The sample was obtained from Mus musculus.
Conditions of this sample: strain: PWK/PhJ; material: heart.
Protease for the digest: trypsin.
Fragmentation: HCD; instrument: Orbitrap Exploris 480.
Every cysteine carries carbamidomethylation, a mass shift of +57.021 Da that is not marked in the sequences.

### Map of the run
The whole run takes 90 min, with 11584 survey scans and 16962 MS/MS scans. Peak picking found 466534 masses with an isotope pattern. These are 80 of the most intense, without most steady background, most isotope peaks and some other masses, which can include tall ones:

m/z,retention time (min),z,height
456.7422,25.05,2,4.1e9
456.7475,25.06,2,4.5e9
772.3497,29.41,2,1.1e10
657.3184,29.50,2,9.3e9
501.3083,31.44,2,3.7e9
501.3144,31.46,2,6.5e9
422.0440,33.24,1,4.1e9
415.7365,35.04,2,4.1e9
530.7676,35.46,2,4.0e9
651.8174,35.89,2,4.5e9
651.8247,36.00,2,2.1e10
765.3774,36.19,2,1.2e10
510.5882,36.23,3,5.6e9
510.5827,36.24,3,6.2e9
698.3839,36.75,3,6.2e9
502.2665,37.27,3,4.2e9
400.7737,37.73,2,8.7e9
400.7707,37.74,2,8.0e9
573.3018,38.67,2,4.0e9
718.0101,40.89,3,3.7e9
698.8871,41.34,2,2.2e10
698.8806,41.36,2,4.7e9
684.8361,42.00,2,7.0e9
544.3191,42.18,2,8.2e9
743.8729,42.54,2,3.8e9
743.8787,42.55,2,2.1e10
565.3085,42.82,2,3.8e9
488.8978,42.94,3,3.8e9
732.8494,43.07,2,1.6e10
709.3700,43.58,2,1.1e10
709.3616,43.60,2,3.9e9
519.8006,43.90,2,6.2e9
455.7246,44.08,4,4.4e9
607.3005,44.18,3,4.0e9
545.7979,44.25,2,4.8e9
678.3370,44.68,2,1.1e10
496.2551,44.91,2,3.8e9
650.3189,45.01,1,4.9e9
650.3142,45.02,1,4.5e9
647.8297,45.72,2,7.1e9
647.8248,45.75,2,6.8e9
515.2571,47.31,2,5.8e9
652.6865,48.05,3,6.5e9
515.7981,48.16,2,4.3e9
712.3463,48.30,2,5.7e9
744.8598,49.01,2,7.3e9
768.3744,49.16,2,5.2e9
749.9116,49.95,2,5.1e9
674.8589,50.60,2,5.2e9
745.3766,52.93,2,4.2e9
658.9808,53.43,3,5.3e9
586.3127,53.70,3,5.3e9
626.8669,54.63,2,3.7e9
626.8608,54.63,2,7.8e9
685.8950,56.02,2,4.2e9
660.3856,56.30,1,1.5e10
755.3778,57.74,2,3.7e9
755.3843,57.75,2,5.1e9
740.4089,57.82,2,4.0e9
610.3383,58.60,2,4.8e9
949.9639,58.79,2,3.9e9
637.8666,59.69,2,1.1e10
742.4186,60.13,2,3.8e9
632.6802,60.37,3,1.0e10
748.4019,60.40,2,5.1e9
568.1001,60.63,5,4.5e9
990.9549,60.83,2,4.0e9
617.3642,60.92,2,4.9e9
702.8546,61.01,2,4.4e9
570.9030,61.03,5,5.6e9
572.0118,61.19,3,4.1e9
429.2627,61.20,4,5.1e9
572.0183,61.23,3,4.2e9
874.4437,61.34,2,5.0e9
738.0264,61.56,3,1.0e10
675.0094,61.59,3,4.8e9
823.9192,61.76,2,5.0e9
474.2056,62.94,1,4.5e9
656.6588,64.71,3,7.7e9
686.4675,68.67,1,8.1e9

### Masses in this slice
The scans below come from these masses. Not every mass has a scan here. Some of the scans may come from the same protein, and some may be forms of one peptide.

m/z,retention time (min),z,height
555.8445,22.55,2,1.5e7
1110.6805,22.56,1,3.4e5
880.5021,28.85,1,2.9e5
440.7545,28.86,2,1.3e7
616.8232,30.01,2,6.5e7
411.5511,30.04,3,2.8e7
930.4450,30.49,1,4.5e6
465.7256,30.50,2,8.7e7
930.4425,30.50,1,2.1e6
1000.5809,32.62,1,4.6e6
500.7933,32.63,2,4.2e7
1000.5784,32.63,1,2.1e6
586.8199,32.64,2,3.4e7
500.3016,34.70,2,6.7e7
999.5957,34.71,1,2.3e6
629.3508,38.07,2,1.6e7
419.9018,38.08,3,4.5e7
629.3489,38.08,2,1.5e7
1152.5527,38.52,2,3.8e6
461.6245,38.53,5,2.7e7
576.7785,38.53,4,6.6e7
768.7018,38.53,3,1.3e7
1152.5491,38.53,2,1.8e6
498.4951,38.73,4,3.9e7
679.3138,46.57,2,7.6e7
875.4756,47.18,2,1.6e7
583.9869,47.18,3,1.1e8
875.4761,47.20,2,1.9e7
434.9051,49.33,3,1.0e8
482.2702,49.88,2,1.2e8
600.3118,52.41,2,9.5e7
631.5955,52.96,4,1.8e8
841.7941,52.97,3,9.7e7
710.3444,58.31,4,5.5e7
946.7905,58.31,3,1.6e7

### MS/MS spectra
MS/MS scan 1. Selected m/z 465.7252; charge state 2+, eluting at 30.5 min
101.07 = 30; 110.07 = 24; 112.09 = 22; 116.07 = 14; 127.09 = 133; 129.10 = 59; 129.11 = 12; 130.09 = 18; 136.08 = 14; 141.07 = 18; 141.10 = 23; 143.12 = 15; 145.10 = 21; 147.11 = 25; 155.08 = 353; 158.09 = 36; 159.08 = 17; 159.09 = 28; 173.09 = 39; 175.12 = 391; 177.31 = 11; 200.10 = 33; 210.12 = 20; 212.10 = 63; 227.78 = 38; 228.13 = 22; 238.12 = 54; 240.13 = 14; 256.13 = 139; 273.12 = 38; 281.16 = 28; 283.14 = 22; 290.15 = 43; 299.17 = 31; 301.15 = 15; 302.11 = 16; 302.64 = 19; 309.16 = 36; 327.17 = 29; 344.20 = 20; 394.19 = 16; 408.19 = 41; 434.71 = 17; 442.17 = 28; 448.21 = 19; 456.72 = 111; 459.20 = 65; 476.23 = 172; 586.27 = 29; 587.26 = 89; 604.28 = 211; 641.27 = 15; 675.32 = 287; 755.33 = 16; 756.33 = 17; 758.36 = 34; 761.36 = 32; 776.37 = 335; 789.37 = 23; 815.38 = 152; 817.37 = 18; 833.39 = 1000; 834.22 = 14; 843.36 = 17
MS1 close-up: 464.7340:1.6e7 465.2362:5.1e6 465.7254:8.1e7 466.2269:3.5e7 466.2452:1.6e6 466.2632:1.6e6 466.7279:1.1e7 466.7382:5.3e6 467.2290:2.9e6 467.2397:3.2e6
Match: PGTAQWDR (99%)
From: Titin (Ttn, A2ASS6)
Marked peaks:
immonium Q	101.07
immonium R-NH3	112.09
a2	127.09
immonium R	129.11
internal GT-H2O	141.07
internal TA-CO	145.10
b2	155.08
y1-NH3	158.09
internal GT	159.08
immonium W	159.09
internal TA	173.09
y1	175.12
internal AQ	200.10
a3	228.13
b3-H2O	238.12
b3	256.13
y2-NH3	273.12
internal TAQ-H2O	283.14
y2	290.15
a4	299.17
internal TAQ	301.15
internal WD	302.11
y4++	302.64
b4-H2O	309.16
b4	327.17
y7-H2O++	408.19
prec-H2O++	456.72
y3-NH3	459.20
y3	476.23
y4-H2O	586.27
y4-NH3	587.26
y4	604.28
y5	675.32
b7	756.33
y6-H2O	758.36
y6	776.37
y7-H2O	815.38
y7	833.39

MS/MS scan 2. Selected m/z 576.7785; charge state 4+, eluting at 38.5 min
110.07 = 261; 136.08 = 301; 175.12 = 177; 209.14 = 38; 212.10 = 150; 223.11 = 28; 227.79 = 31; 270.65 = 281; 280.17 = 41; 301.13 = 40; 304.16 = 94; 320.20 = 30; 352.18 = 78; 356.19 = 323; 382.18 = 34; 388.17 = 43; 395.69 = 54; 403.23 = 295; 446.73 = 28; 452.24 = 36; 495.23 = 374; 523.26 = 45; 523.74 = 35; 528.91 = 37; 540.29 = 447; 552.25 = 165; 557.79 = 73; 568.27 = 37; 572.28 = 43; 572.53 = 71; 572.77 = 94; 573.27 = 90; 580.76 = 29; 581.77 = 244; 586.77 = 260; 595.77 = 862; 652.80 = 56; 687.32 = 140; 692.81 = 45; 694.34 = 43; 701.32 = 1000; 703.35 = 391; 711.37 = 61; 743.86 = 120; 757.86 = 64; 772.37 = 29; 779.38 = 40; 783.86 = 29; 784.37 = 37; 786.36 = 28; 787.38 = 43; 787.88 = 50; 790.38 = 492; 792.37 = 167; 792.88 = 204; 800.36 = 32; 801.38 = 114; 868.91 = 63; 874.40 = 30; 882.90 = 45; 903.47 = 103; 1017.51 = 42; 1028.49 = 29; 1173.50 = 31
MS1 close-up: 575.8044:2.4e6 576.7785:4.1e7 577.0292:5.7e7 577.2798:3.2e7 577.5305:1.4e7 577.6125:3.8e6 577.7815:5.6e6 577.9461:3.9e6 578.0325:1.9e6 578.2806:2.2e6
Match: WRRPDYDGGSPNLSYHVER (99%)
From: Titin (Ttn, A2ASS6)
Marked peaks:
immonium H	110.07
immonium Y	136.08
y1	175.12
internal PN	212.10
y4++	270.65
internal YH	301.13
y2	304.16
y5++	352.18
b5++	356.19
y6++	395.69
y3	403.23
y7++	452.24
b7++	495.23
b8++	523.74
y4	540.29
b9++	552.25
y9++	557.79
prec-H2O++++	572.28
prec-NH3++++	572.53
prec-NH3++++ M+1	572.77
b10-H2O++	586.77
b10++	595.77
b12-NH3++	692.81
b5-NH3	694.34
b12++	701.32
y5	703.35
b5	711.37
b13++	757.86
y6-H2O	772.37
y6	790.38
b14-H2O++	792.37
b14-H2O++ M+1	792.88
b14++	801.38
b15-NH3++	874.40
b15++	882.90
y7	903.47
y8	1017.51
b10-NH3	1173.50

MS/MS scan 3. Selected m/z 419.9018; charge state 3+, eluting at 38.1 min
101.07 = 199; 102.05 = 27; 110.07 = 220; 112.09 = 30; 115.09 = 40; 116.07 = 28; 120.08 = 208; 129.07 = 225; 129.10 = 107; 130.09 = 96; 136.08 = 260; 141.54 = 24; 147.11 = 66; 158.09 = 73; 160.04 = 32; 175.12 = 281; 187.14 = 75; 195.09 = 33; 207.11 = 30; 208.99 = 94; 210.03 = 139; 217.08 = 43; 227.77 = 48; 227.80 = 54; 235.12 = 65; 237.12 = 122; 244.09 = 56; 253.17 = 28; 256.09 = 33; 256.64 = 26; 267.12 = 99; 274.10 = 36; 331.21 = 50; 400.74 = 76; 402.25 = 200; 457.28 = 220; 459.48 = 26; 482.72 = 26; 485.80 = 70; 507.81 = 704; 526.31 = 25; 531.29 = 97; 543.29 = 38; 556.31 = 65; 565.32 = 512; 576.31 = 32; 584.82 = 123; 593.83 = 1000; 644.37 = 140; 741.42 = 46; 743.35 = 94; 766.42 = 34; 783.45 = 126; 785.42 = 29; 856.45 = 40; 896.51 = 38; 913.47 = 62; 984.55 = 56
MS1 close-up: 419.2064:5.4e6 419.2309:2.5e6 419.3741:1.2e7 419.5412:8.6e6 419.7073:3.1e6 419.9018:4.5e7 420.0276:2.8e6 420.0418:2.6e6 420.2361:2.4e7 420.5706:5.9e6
Match: AGDTIRLEAGVR (99%)
From: Titin (Ttn, A2ASS6)
Marked peaks:
a2	101.07
immonium E	102.05
immonium R-NH3	112.09
b2	129.07
y1-NH3	158.09
y1	175.12
internal DT	217.08
b3	244.09
internal GDT-H2O	256.09
internal GDT	274.10
y3	331.21
y7++	400.74
y4	402.25
y8++	457.28
y9++	507.81
y5	531.29
y10-H2O++	556.31
y10++	565.32
y11-H2O++	584.82
y11++	593.83
y6	644.37
y7-NH3	783.45
b8	856.45

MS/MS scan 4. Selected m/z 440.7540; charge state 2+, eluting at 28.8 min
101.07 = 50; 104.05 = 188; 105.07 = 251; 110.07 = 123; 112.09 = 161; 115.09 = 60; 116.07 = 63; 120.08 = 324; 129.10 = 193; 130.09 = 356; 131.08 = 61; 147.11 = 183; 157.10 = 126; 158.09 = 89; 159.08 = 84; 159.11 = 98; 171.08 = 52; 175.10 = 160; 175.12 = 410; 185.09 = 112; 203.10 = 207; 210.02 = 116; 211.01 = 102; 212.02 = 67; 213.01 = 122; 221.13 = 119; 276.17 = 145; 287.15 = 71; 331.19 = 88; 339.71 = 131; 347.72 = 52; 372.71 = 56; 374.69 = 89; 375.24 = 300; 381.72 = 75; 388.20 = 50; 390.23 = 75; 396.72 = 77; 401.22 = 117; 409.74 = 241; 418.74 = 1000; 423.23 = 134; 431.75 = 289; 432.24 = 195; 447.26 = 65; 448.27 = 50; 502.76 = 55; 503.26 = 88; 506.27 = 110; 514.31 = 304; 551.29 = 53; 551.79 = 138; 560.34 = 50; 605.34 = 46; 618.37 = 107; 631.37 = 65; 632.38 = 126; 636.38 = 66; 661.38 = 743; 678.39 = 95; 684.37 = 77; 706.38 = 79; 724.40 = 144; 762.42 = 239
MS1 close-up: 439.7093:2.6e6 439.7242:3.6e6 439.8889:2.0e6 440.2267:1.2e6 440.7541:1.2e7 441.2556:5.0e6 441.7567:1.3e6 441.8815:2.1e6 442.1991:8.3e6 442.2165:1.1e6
Match: TTFRVTR (95%)
From: Titin (Ttn, A2ASS6)
Marked peaks:
immonium R-NH3	112.09
immonium F	120.08
y1-NH3	158.09
a2	175.10
y1	175.12
b2-H2O	185.09
b2	203.10
y2	276.17
y5-NH3++	331.19
y5++	339.71
y3	375.24
y6-NH3++	381.72
y6++	390.23
prec-H2O++	431.75
prec-NH3++	432.24
b4	506.27
y4-NH3	514.31
b5	605.34
y5-NH3	661.38
a6	678.39
b6	706.38
y6-NH3	762.42

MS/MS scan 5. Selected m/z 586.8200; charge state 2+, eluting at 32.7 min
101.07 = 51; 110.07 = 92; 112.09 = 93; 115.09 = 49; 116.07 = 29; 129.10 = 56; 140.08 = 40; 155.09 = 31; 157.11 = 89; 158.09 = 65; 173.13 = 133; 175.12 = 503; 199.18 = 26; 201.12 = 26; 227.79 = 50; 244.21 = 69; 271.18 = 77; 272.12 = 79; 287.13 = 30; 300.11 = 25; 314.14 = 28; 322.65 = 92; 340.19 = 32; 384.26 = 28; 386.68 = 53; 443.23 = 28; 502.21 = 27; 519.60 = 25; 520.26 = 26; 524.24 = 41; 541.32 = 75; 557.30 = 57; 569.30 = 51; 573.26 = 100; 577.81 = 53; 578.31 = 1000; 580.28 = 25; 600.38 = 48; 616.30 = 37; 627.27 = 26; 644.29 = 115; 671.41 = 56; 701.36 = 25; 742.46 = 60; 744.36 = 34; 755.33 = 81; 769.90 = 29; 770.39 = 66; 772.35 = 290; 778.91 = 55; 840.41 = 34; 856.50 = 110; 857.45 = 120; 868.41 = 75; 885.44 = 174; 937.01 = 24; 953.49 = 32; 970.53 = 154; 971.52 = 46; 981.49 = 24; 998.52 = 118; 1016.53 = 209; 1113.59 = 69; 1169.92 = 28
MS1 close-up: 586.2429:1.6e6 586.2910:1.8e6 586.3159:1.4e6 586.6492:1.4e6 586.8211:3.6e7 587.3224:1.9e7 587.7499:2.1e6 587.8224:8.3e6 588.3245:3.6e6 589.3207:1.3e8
Match: RCNAAAQLIR (99%)
From: Titin (Ttn, A2ASS6)
Marked peaks:
immonium Q	101.07
immonium R-NH3	112.09
y1-H2O	157.11
y1-NH3	158.09
y1	175.12
y2-NH3	271.18
b5++	287.13
b2-NH3	300.11
b6-NH3++	314.14
b6++	322.65
y3-NH3	384.26
b7++	386.68
b8++	443.23
b4	502.21
b5	573.26
prec-H2O++	577.81
prec-NH3++	578.31
y5	600.38
a6	616.30
b6-NH3	627.27
b6	644.29
y6	671.41
y7	742.46
a7	744.36
b7-NH3	755.33
b7	772.35
y8	856.50
a8	857.45
b8-NH3	868.41
b8	885.44
a9	970.53
b9-NH3	981.49
b9	998.52
y9	1016.53

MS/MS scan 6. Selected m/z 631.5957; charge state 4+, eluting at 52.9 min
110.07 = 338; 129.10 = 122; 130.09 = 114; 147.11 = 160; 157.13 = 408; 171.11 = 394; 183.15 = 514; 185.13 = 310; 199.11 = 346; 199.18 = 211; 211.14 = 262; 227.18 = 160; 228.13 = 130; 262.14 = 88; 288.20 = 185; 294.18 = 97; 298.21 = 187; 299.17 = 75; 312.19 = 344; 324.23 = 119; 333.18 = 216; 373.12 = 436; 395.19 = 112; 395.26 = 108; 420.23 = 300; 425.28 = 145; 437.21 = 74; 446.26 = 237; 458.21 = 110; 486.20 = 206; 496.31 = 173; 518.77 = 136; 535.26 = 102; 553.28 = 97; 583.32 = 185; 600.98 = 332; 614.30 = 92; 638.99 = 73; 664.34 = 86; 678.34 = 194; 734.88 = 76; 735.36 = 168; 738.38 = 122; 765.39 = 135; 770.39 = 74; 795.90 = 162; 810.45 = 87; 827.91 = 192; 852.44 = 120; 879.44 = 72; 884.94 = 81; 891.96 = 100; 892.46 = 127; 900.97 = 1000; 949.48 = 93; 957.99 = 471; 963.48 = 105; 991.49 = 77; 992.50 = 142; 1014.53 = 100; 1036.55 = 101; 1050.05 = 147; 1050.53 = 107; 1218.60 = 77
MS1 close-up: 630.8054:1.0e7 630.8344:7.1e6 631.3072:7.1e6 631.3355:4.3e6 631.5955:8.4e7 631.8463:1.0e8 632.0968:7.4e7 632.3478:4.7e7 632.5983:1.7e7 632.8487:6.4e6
Match: TPILAINPIDRPGEPENLHIADK (99%)
From: Titin (Ttn, A2ASS6)
Marked peaks:
immonium H	110.07
y1-H2O	129.10
y1-NH3	130.09
y1	147.11
internal LA-CO	157.13
a2	171.11
internal PI-CO	183.15
internal LA	185.13
b2	199.11
internal IL-CO	199.18
internal PI	211.14
internal IL	227.18
internal IN	228.13
y2	262.14
b3-H2O	294.18
internal ILA	298.21
internal AIN	299.17
b3	312.19
internal PIL	324.23
y3	333.18
internal PILA	395.26
b4	425.28
internal HIAD	437.21
y4	446.26
b5	496.31
y9++	518.77
y5	583.32
y16+++	600.98
y17+++	638.99
y13++	738.38
y14++	795.90
y7	810.45
y15++	852.44
y16-H2O++	891.96
y16-NH3++	892.46
y16++	900.97
y17-NH3++	949.48
y17++	957.99
y18++	1014.53
y9	1036.55
y19++	1050.05

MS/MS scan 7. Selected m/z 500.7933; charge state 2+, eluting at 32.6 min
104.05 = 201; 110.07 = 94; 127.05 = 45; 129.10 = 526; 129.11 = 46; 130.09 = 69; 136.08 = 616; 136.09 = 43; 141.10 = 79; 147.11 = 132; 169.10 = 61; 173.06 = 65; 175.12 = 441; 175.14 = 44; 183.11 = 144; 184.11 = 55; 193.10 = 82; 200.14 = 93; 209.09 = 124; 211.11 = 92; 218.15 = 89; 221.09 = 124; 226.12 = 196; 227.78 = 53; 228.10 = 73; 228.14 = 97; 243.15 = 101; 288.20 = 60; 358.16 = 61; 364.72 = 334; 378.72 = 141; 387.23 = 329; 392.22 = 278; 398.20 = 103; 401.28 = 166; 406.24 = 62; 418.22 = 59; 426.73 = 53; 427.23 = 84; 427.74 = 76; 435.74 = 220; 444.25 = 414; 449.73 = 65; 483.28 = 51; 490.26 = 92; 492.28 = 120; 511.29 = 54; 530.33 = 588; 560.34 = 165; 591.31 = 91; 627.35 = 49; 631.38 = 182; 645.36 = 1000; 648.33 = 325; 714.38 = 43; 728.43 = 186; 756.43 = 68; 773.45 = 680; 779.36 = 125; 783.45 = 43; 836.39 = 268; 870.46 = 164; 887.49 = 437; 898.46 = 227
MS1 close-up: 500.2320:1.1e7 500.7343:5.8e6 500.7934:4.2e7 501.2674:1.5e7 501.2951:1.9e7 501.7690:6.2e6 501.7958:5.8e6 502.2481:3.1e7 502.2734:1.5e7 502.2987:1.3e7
Match: INKDELIR (99%)
From: Titin (Ttn, A2ASS6)
Marked peaks:
immonium R	129.11
y1	175.12
a2	200.14
b2-NH3	211.11
b2	228.14
internal NK	243.15
y2	288.20
internal DEL	358.16
y6-NH3++	378.72
y6++	387.23
y3	401.28
y7-NH3++	435.74
y7++	444.25
prec-NH3++	492.28
y4	530.33
y5-H2O	627.35
y5	645.36
y6	773.45
y7-NH3	870.46
y7	887.49
Probably co-isolated: YGMGTSVER [z=2] - b2 221.09, y4 490.26, y5 591.31, y6 648.33, y8 836.39

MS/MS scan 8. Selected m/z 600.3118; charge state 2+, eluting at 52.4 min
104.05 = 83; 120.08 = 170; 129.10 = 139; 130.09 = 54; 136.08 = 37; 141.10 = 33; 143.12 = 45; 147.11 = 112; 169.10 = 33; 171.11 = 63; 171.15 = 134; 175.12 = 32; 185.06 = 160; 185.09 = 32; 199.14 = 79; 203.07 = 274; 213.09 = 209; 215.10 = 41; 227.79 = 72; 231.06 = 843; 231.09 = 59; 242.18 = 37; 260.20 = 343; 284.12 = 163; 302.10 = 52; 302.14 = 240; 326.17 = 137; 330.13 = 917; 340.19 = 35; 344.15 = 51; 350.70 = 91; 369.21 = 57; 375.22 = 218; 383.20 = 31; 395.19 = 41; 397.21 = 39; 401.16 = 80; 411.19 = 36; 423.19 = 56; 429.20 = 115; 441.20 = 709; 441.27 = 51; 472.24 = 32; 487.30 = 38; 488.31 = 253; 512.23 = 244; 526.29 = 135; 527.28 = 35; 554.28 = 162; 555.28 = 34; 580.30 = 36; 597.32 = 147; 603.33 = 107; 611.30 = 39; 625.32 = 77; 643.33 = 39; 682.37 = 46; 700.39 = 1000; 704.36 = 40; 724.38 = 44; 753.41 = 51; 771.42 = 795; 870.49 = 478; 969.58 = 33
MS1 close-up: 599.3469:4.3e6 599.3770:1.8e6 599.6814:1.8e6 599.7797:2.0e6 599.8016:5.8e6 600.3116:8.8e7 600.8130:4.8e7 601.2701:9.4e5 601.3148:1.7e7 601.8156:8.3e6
Match: DDVVAPDLDLK (99%)
From: Titin (Ttn, A2ASS6)
Marked peaks:
y1-H2O	129.10
y1-NH3	130.09
internal AP-CO	141.10
internal VA-CO	143.12
y1	147.11
internal AP	169.10
internal VA	171.11
internal VV-CO	171.15
internal PD-CO	185.09
internal VV	199.14
a2	203.07
internal PD	213.09
internal DV	215.10
b2	231.06
y2-H2O	242.18
y2	260.20
internal APD	284.12
a3	302.14
internal PDL	326.17
b3	330.13
y6++	350.70
y3	375.22
internal APDL	397.21
b4	429.20
internal PDLD	441.20
y4	488.31
internal PDLDL	554.28
y5	603.33
y6-H2O	682.37
y6	700.39
y7-H2O	753.41
y7	771.42
y8	870.49

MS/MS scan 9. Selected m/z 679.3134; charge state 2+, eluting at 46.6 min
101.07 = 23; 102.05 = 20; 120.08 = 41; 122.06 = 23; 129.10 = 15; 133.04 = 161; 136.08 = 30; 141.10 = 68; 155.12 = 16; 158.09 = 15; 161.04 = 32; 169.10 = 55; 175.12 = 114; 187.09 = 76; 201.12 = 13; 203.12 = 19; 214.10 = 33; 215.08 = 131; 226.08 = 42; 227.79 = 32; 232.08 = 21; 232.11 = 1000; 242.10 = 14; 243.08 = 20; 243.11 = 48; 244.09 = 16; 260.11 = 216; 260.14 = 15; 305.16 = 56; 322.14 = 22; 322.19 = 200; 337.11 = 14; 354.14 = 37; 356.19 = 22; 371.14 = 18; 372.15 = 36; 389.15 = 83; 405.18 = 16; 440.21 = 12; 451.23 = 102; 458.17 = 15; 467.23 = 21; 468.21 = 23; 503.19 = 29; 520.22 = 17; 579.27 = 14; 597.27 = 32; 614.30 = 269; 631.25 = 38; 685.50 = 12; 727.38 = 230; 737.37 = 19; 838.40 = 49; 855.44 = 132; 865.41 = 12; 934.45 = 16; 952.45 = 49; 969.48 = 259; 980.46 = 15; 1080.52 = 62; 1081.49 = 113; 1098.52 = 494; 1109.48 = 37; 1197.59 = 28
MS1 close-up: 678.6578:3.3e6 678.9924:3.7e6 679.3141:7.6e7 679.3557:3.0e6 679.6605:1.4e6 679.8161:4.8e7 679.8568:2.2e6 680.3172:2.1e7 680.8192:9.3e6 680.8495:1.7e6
Match: CVENQIYEFR (99%)
From: Titin (Ttn, A2ASS6)
Marked peaks:
immonium Q	101.07
immonium E	102.05
immonium F	120.08
a1	133.04
immonium Y	136.08
y1-NH3	158.09
y1	175.12
internal EN-H2O	226.08
a2	232.11
b2-H2O	242.10
internal NQ	243.11
internal EN	244.09
b2	260.11
y2-NH3	305.16
y2	322.19
internal ENQ-H2O	354.14
internal NQI	356.19
b3-H2O	371.14
internal ENQ	372.15
b3	389.15
y3	451.23
b4	503.19
y4-NH3	597.27
y4	614.30
b5	631.25
y5	727.38
y6-NH3	838.40
y6	855.44
y7-NH3	952.45
y7	969.48
y8-H2O	1080.52
y8-NH3	1081.49
y8	1098.52
y9	1197.59

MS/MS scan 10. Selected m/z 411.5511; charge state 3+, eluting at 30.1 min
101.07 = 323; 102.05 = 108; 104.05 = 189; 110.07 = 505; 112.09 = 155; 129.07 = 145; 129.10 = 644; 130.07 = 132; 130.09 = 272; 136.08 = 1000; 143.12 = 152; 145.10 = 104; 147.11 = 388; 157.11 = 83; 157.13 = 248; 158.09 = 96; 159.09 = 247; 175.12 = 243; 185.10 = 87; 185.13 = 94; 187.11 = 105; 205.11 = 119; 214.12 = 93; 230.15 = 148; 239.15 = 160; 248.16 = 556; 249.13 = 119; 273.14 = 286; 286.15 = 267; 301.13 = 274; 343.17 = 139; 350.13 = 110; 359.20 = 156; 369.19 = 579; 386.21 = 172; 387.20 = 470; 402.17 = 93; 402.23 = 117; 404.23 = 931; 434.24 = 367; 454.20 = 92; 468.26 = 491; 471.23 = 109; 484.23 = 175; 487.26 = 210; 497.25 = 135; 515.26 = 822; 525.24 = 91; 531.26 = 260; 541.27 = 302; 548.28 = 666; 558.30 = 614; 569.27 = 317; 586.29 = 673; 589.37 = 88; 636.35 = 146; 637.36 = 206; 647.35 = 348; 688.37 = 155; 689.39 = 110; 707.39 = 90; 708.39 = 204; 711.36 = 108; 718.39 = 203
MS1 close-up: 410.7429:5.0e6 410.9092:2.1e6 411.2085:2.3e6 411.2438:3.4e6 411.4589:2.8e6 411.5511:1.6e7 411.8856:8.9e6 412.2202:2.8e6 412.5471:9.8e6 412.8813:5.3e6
Match: RETQAVNWTK (99%)
From: Titin (Ttn, A2ASS6)
Marked peaks:
immonium Q	101.07
immonium E	102.05
immonium R-NH3	112.09
y1-H2O	129.10
y1-NH3	130.09
y1	147.11
immonium W	159.09
b3-H2O++	185.10
internal VN	214.12
y2-H2O	230.15
y2	248.16
b4-H2O++	249.13
internal NW-CO	273.14
b2	286.15
internal NW	301.13
a3	359.20
b3	387.20
y3	434.24
internal AVNW	471.23
a4	487.26
b4-H2O	497.25
b4	515.26
y4-NH3	531.26
y4	548.28
a5	558.30
b5-NH3	569.27
b5	586.29
y5	647.35
y6	718.39

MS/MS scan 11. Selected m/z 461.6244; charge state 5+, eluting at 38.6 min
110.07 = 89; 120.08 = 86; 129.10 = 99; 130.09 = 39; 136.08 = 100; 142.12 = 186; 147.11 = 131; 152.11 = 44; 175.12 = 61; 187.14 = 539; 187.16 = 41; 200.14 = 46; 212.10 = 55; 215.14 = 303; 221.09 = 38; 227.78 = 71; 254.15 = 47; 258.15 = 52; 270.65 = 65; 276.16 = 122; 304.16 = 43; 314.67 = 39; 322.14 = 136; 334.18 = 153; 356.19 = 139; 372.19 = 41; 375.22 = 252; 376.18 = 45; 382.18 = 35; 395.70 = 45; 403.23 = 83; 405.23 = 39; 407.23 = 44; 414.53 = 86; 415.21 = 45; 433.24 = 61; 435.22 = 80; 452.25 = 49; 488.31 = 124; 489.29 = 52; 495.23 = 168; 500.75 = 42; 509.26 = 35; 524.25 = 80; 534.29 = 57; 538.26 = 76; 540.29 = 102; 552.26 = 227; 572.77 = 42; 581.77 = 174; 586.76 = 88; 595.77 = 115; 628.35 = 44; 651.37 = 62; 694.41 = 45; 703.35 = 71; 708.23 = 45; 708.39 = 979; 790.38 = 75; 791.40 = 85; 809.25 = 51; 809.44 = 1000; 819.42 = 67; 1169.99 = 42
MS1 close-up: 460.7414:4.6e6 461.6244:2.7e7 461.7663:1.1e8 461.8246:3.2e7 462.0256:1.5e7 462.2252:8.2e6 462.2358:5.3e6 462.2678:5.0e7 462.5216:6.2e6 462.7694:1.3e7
The same neutral mass as scan 2, in a different charge state and at about the same time. Recurring here: scan 2's y1, y2, y3, y4, y4++, y5, y6 and y6++.
Match: WRRPDYDGGSPNLSYHVER (99%)
From: Titin (Ttn, A2ASS6)
Marked peaks:
immonium H	110.07
immonium Y	136.08
y1	175.12
y4++	270.65
y2	304.16
b5++	356.19
y9+++	372.19
y6++	395.70
y3	403.23
b7++	495.23
y8-NH3++	500.75
y8++	509.26
y4	540.29
b9++	552.26
b10-H2O++	586.76
b10++	595.77
y5	703.35
y6	790.38
Probably co-isolated: LTGYIVEK [z=2] - y1 147.11, b2 215.14, y2 276.16, y3 375.22, b4 435.22, y4 488.31, y5 651.37, y6 708.39, y7 809.44

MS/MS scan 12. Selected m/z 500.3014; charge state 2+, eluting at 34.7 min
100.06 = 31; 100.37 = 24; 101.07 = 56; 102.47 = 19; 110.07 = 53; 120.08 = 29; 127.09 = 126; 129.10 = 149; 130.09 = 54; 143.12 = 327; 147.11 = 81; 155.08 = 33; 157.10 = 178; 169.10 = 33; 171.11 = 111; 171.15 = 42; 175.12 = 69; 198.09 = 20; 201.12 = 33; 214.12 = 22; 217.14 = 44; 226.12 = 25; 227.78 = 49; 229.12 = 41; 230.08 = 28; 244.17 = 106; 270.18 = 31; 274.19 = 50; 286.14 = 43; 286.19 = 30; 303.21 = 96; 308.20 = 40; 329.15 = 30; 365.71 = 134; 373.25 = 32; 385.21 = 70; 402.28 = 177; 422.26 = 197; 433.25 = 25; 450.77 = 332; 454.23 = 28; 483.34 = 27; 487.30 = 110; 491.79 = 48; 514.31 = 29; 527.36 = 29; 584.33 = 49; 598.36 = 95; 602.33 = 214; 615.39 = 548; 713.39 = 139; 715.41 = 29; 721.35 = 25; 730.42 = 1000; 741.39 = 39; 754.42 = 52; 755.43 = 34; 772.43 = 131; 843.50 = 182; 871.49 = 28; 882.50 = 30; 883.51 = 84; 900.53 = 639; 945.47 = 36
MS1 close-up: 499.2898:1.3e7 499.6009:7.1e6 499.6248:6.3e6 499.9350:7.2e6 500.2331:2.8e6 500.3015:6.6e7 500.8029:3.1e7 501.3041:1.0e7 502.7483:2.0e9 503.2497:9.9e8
Match: VGIDNVVRK (99%)
From: Titin (Ttn, A2ASS6)
Marked peaks:
a2	129.10
y1-NH3	130.09
internal GI-CO	143.12
y1	147.11
b2	157.10
internal GI	171.11
internal ID-CO	201.12
internal ID	229.12
internal DN	230.08
b3	270.18
internal GID	286.14
y2-NH3	286.19
y2	303.21
y5++	308.20
internal DNV	329.15
y6++	365.71
b4	385.21
y3	402.28
y7++	422.26
y8++	450.77
prec-NH3++	491.79
y5-NH3	598.36
y5	615.39
y6-NH3	713.39
y6	730.42
y7	843.50
y8-NH3	883.51
y8	900.53

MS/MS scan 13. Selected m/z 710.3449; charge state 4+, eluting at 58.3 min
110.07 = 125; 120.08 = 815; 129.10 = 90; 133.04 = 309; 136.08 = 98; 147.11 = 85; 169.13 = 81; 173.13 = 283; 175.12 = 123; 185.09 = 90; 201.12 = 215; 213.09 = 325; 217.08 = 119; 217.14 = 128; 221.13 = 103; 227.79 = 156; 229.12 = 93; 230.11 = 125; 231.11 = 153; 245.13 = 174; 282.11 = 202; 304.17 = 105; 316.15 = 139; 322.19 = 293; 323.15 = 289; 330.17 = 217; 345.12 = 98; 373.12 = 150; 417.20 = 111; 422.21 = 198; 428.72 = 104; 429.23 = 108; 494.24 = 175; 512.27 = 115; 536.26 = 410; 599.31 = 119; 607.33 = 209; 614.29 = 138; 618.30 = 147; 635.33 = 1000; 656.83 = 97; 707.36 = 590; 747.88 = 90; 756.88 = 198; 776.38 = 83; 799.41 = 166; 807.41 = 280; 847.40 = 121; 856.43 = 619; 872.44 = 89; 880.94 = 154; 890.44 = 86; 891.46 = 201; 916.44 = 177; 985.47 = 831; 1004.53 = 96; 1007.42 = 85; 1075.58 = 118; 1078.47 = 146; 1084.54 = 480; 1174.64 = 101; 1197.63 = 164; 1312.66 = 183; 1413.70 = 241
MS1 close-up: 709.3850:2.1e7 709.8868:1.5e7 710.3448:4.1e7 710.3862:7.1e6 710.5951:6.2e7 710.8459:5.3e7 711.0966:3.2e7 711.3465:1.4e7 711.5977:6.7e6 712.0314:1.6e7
Match: ANHVNVPDCAFTVTDLVEGGKYEFR (99%)
From: Titin (Ttn, A2ASS6)
Marked peaks:
immonium H	110.07
immonium F	120.08
immonium C(cam)	133.04
immonium Y	136.08
internal TV-CO	173.13
y1	175.12
internal PD-CO	185.09
internal TV	201.12
internal PD	213.09
internal TD	217.08
internal DL	229.12
internal VTD	316.15
y2	322.19
b3	323.15
internal TDL	330.17
internal PDC	373.12
internal TVTD	417.20
b4	422.21
y7++	428.72
b5	536.26
y10++	599.31
a6	607.33
y4	614.29
b6-NH3	618.30
b6	635.33
y11++	656.83
y12++	707.36
y13-H2O++	747.88
y13++	756.88
y6	799.41
y14++	807.41
b8	847.40
y7	856.43
y15-NH3++	872.44
y15++	880.94
y8	985.47
b9	1007.42
b10	1078.47
y9	1084.54
y10	1197.63
y11	1312.66
y12	1413.70

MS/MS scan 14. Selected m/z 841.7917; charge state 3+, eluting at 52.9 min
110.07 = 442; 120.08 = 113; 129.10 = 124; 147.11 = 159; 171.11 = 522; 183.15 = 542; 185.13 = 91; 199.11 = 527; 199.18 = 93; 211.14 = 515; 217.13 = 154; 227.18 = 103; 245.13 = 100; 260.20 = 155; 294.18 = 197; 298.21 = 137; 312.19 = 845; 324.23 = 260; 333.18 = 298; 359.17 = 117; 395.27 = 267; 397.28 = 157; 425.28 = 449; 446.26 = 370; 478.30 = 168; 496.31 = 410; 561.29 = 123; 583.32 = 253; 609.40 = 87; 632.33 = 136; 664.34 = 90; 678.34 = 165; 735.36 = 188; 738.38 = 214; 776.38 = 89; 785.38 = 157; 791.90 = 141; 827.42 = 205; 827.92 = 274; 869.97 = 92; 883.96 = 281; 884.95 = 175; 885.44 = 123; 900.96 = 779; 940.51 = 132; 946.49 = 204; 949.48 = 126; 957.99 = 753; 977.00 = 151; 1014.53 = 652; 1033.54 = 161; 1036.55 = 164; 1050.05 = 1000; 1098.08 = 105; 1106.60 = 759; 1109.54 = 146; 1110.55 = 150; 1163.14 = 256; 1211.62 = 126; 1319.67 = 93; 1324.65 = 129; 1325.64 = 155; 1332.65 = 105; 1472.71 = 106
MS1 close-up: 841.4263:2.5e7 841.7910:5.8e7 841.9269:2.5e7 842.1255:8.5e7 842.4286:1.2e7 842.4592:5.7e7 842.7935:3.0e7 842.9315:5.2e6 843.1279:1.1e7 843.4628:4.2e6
Same neutral mass as scan 6, at another charge and at about the same time. The peaks in common include that scan's y4, y5, y9, y13++, y16++, y17++, y18++ and y19++.
Match: TPILAINPIDRPGEPENLHIADK (99%)
From: Titin (Ttn, A2ASS6)
Marked peaks:
immonium H	110.07
y1-H2O	129.10
y1	147.11
a2	171.11
internal LA	185.13
b2	199.11
internal IL-CO	199.18
internal IL	227.18
b3-H2O	294.18
internal ILA	298.21
b3	312.19
internal PIL	324.23
y3	333.18
internal PILA	395.27
a4	397.28
b4	425.28
y4	446.26
b5-H2O	478.30
b5	496.31
y5	583.32
b6	609.40
y13++	738.38
y16++	900.96
y17-NH3++	949.48
y17++	957.99
y18++	1014.53
y9	1036.55
y19++	1050.05
y20-NH3++	1098.08
y20++	1106.60
y21++	1163.14
y12	1319.67
Probably co-isolated: LPFNTYSVQAGEDLK [z=2] - b2 211.14, y2 260.20, y5 561.29, y6 632.33, y9 946.49, y10 1109.54, y12 1324.65

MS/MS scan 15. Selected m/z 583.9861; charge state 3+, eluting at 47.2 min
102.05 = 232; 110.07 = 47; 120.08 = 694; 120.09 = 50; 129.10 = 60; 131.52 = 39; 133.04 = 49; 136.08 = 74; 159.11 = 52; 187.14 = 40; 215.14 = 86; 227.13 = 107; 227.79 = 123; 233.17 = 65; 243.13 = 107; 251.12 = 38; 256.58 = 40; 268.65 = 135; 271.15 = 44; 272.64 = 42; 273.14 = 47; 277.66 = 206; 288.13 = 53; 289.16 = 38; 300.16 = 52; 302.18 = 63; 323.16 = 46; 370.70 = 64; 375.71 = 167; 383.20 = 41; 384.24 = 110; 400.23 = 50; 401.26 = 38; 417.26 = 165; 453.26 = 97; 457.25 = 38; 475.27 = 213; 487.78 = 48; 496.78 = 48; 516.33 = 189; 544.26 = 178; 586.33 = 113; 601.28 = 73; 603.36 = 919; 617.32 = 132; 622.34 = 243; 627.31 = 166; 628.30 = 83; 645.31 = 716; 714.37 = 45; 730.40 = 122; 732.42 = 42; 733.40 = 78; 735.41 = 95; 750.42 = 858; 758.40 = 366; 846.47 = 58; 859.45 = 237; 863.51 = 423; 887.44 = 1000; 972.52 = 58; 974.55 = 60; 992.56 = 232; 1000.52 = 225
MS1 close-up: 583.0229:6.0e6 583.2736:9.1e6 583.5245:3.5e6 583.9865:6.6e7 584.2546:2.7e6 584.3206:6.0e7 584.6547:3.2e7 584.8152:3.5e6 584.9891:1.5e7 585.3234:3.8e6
Match: RNLCTLELFSVNRK (99%)
From: Titin (Ttn, A2ASS6)
Marked peaks:
immonium E	102.05
immonium F	120.08
y1-H2O	129.10
immonium C(cam)	133.04
internal TL-CO	187.14
internal TL	215.14
internal LE	243.13
b2	271.15
b4++	272.64
y5++	302.18
b5++	323.16
b6-H2O++	370.70
y6++	375.71
b3	384.24
y3-NH3	400.23
y3	417.26
internal SVNR	457.25
y8-H2O++	487.78
y8++	496.78
y4	516.33
b4	544.26
y5-NH3	586.33
y5	603.36
a5	617.32
b5-H2O	627.31
b5	645.31
a6	730.40
y6-H2O	732.42
y6-NH3	733.40
y6	750.42
b6	758.40
y7-NH3	846.47
a7	859.45
y7	863.51
b7	887.44
a8	972.52
y8-H2O	974.55
y8	992.56
b8	1000.52

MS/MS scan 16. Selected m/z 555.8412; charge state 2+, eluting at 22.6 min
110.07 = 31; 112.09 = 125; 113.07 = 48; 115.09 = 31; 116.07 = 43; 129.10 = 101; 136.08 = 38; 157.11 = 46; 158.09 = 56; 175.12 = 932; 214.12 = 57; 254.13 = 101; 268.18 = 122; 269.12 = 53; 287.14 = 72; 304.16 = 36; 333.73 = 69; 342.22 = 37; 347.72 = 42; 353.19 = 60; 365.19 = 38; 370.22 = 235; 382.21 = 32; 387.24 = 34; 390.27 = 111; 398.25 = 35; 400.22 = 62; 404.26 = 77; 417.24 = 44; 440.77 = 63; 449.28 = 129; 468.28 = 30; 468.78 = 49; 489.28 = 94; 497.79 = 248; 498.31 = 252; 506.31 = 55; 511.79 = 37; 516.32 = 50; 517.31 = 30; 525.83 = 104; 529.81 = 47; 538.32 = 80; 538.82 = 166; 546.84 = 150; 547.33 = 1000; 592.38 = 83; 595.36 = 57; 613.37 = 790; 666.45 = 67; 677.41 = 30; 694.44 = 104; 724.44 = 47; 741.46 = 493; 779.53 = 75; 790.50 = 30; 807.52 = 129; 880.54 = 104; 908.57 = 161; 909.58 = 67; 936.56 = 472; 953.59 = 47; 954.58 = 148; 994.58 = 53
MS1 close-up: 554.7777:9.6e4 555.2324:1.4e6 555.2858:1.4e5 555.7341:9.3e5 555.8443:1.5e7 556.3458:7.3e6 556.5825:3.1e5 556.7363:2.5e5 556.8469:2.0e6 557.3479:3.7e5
Match: VNRKPVIER (99%)
From: Titin (Ttn, A2ASS6)
Marked peaks:
immonium R-NH3	112.09
y1-H2O	157.11
y1-NH3	158.09
y1	175.12
b2	214.12
y2-NH3	287.14
y2	304.16
a3	342.22
b6++	347.72
b3-NH3	353.19
b3	370.22
y3-NH3	400.22
b7++	404.26
y3	417.24
y7-NH3++	440.77
y7++	449.28
b8++	468.78
y8-NH3++	497.79
b4	498.31
y8++	506.31
y4	516.32
prec-H2O++	546.84
prec-NH3++	547.33
b5	595.36
y5	613.37
b6-NH3	677.41
b6	694.44
y6	741.46
a7	779.53
b7-NH3	790.50
b7	807.52
y7-NH3	880.54
a8	908.57
b8	936.56
y8-NH3	994.58

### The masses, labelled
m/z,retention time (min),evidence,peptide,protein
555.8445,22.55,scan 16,VNRKPVIER,Ttn
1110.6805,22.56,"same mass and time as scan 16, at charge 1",VNRKPVIER,Ttn
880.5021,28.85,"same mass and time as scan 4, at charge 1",TTFRVTR,Ttn
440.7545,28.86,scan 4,TTFRVTR,Ttn
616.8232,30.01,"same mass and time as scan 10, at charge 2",RETQAVNWTK,Ttn
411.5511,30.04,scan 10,RETQAVNWTK,Ttn
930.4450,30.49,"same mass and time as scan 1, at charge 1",PGTAQWDR,Ttn
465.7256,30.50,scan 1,PGTAQWDR,Ttn
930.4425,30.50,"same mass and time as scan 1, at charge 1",PGTAQWDR,Ttn
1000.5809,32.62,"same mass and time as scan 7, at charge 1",INKDELIR,Ttn
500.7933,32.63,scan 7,INKDELIR,Ttn
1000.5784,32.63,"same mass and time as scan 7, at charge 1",INKDELIR,Ttn
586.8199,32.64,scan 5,RCNAAAQLIR,Ttn
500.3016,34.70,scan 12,VGIDNVVRK,Ttn
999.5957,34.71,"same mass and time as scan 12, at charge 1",VGIDNVVRK,Ttn
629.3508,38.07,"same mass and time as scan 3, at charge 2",AGDTIRLEAGVR,Ttn
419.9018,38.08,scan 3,AGDTIRLEAGVR,Ttn
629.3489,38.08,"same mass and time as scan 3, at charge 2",AGDTIRLEAGVR,Ttn
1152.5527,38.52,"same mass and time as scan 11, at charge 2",WRRPDYDGGSPNLSYHVER,Ttn
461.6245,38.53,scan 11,WRRPDYDGGSPNLSYHVER,Ttn
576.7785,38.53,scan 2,WRRPDYDGGSPNLSYHVER,Ttn
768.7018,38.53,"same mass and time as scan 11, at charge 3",WRRPDYDGGSPNLSYHVER,Ttn
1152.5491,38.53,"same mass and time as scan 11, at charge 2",WRRPDYDGGSPNLSYHVER,Ttn
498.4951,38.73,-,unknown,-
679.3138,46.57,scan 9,CVENQIYEFR,Ttn
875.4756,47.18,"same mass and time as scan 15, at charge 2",RNLCTLELFSVNRK,Ttn
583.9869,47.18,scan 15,RNLCTLELFSVNRK,Ttn
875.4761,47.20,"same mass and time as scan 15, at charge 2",RNLCTLELFSVNRK,Ttn
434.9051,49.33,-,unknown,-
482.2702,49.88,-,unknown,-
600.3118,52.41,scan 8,DDVVAPDLDLK,Ttn
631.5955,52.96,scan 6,TPILAINPIDRPGEPENLHIADK,Ttn
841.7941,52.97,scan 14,TPILAINPIDRPGEPENLHIADK,Ttn
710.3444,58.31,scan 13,ANHVNVPDCAFTVTDLVEGGKYEFR,Ttn
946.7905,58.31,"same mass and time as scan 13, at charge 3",ANHVNVPDCAFTVTDLVEGGKYEFR,Ttn

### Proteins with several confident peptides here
- Scans 1, 2, 3, 4, 5, 6, 7, 8, 9, 10, 11, 12, 13, 14, 15 and 16: 14 peptides of Titin (Ttn, A2ASS6). These scans cover residues 19634-19649, 19879-19901, 19910-19928, 19954-19963, 20004-20015, 20339-20348, 20432-20440, 21137-21150, 21316-21334, 21764-21774, 21922-21928 and 22112-22136 of its 35213 residues.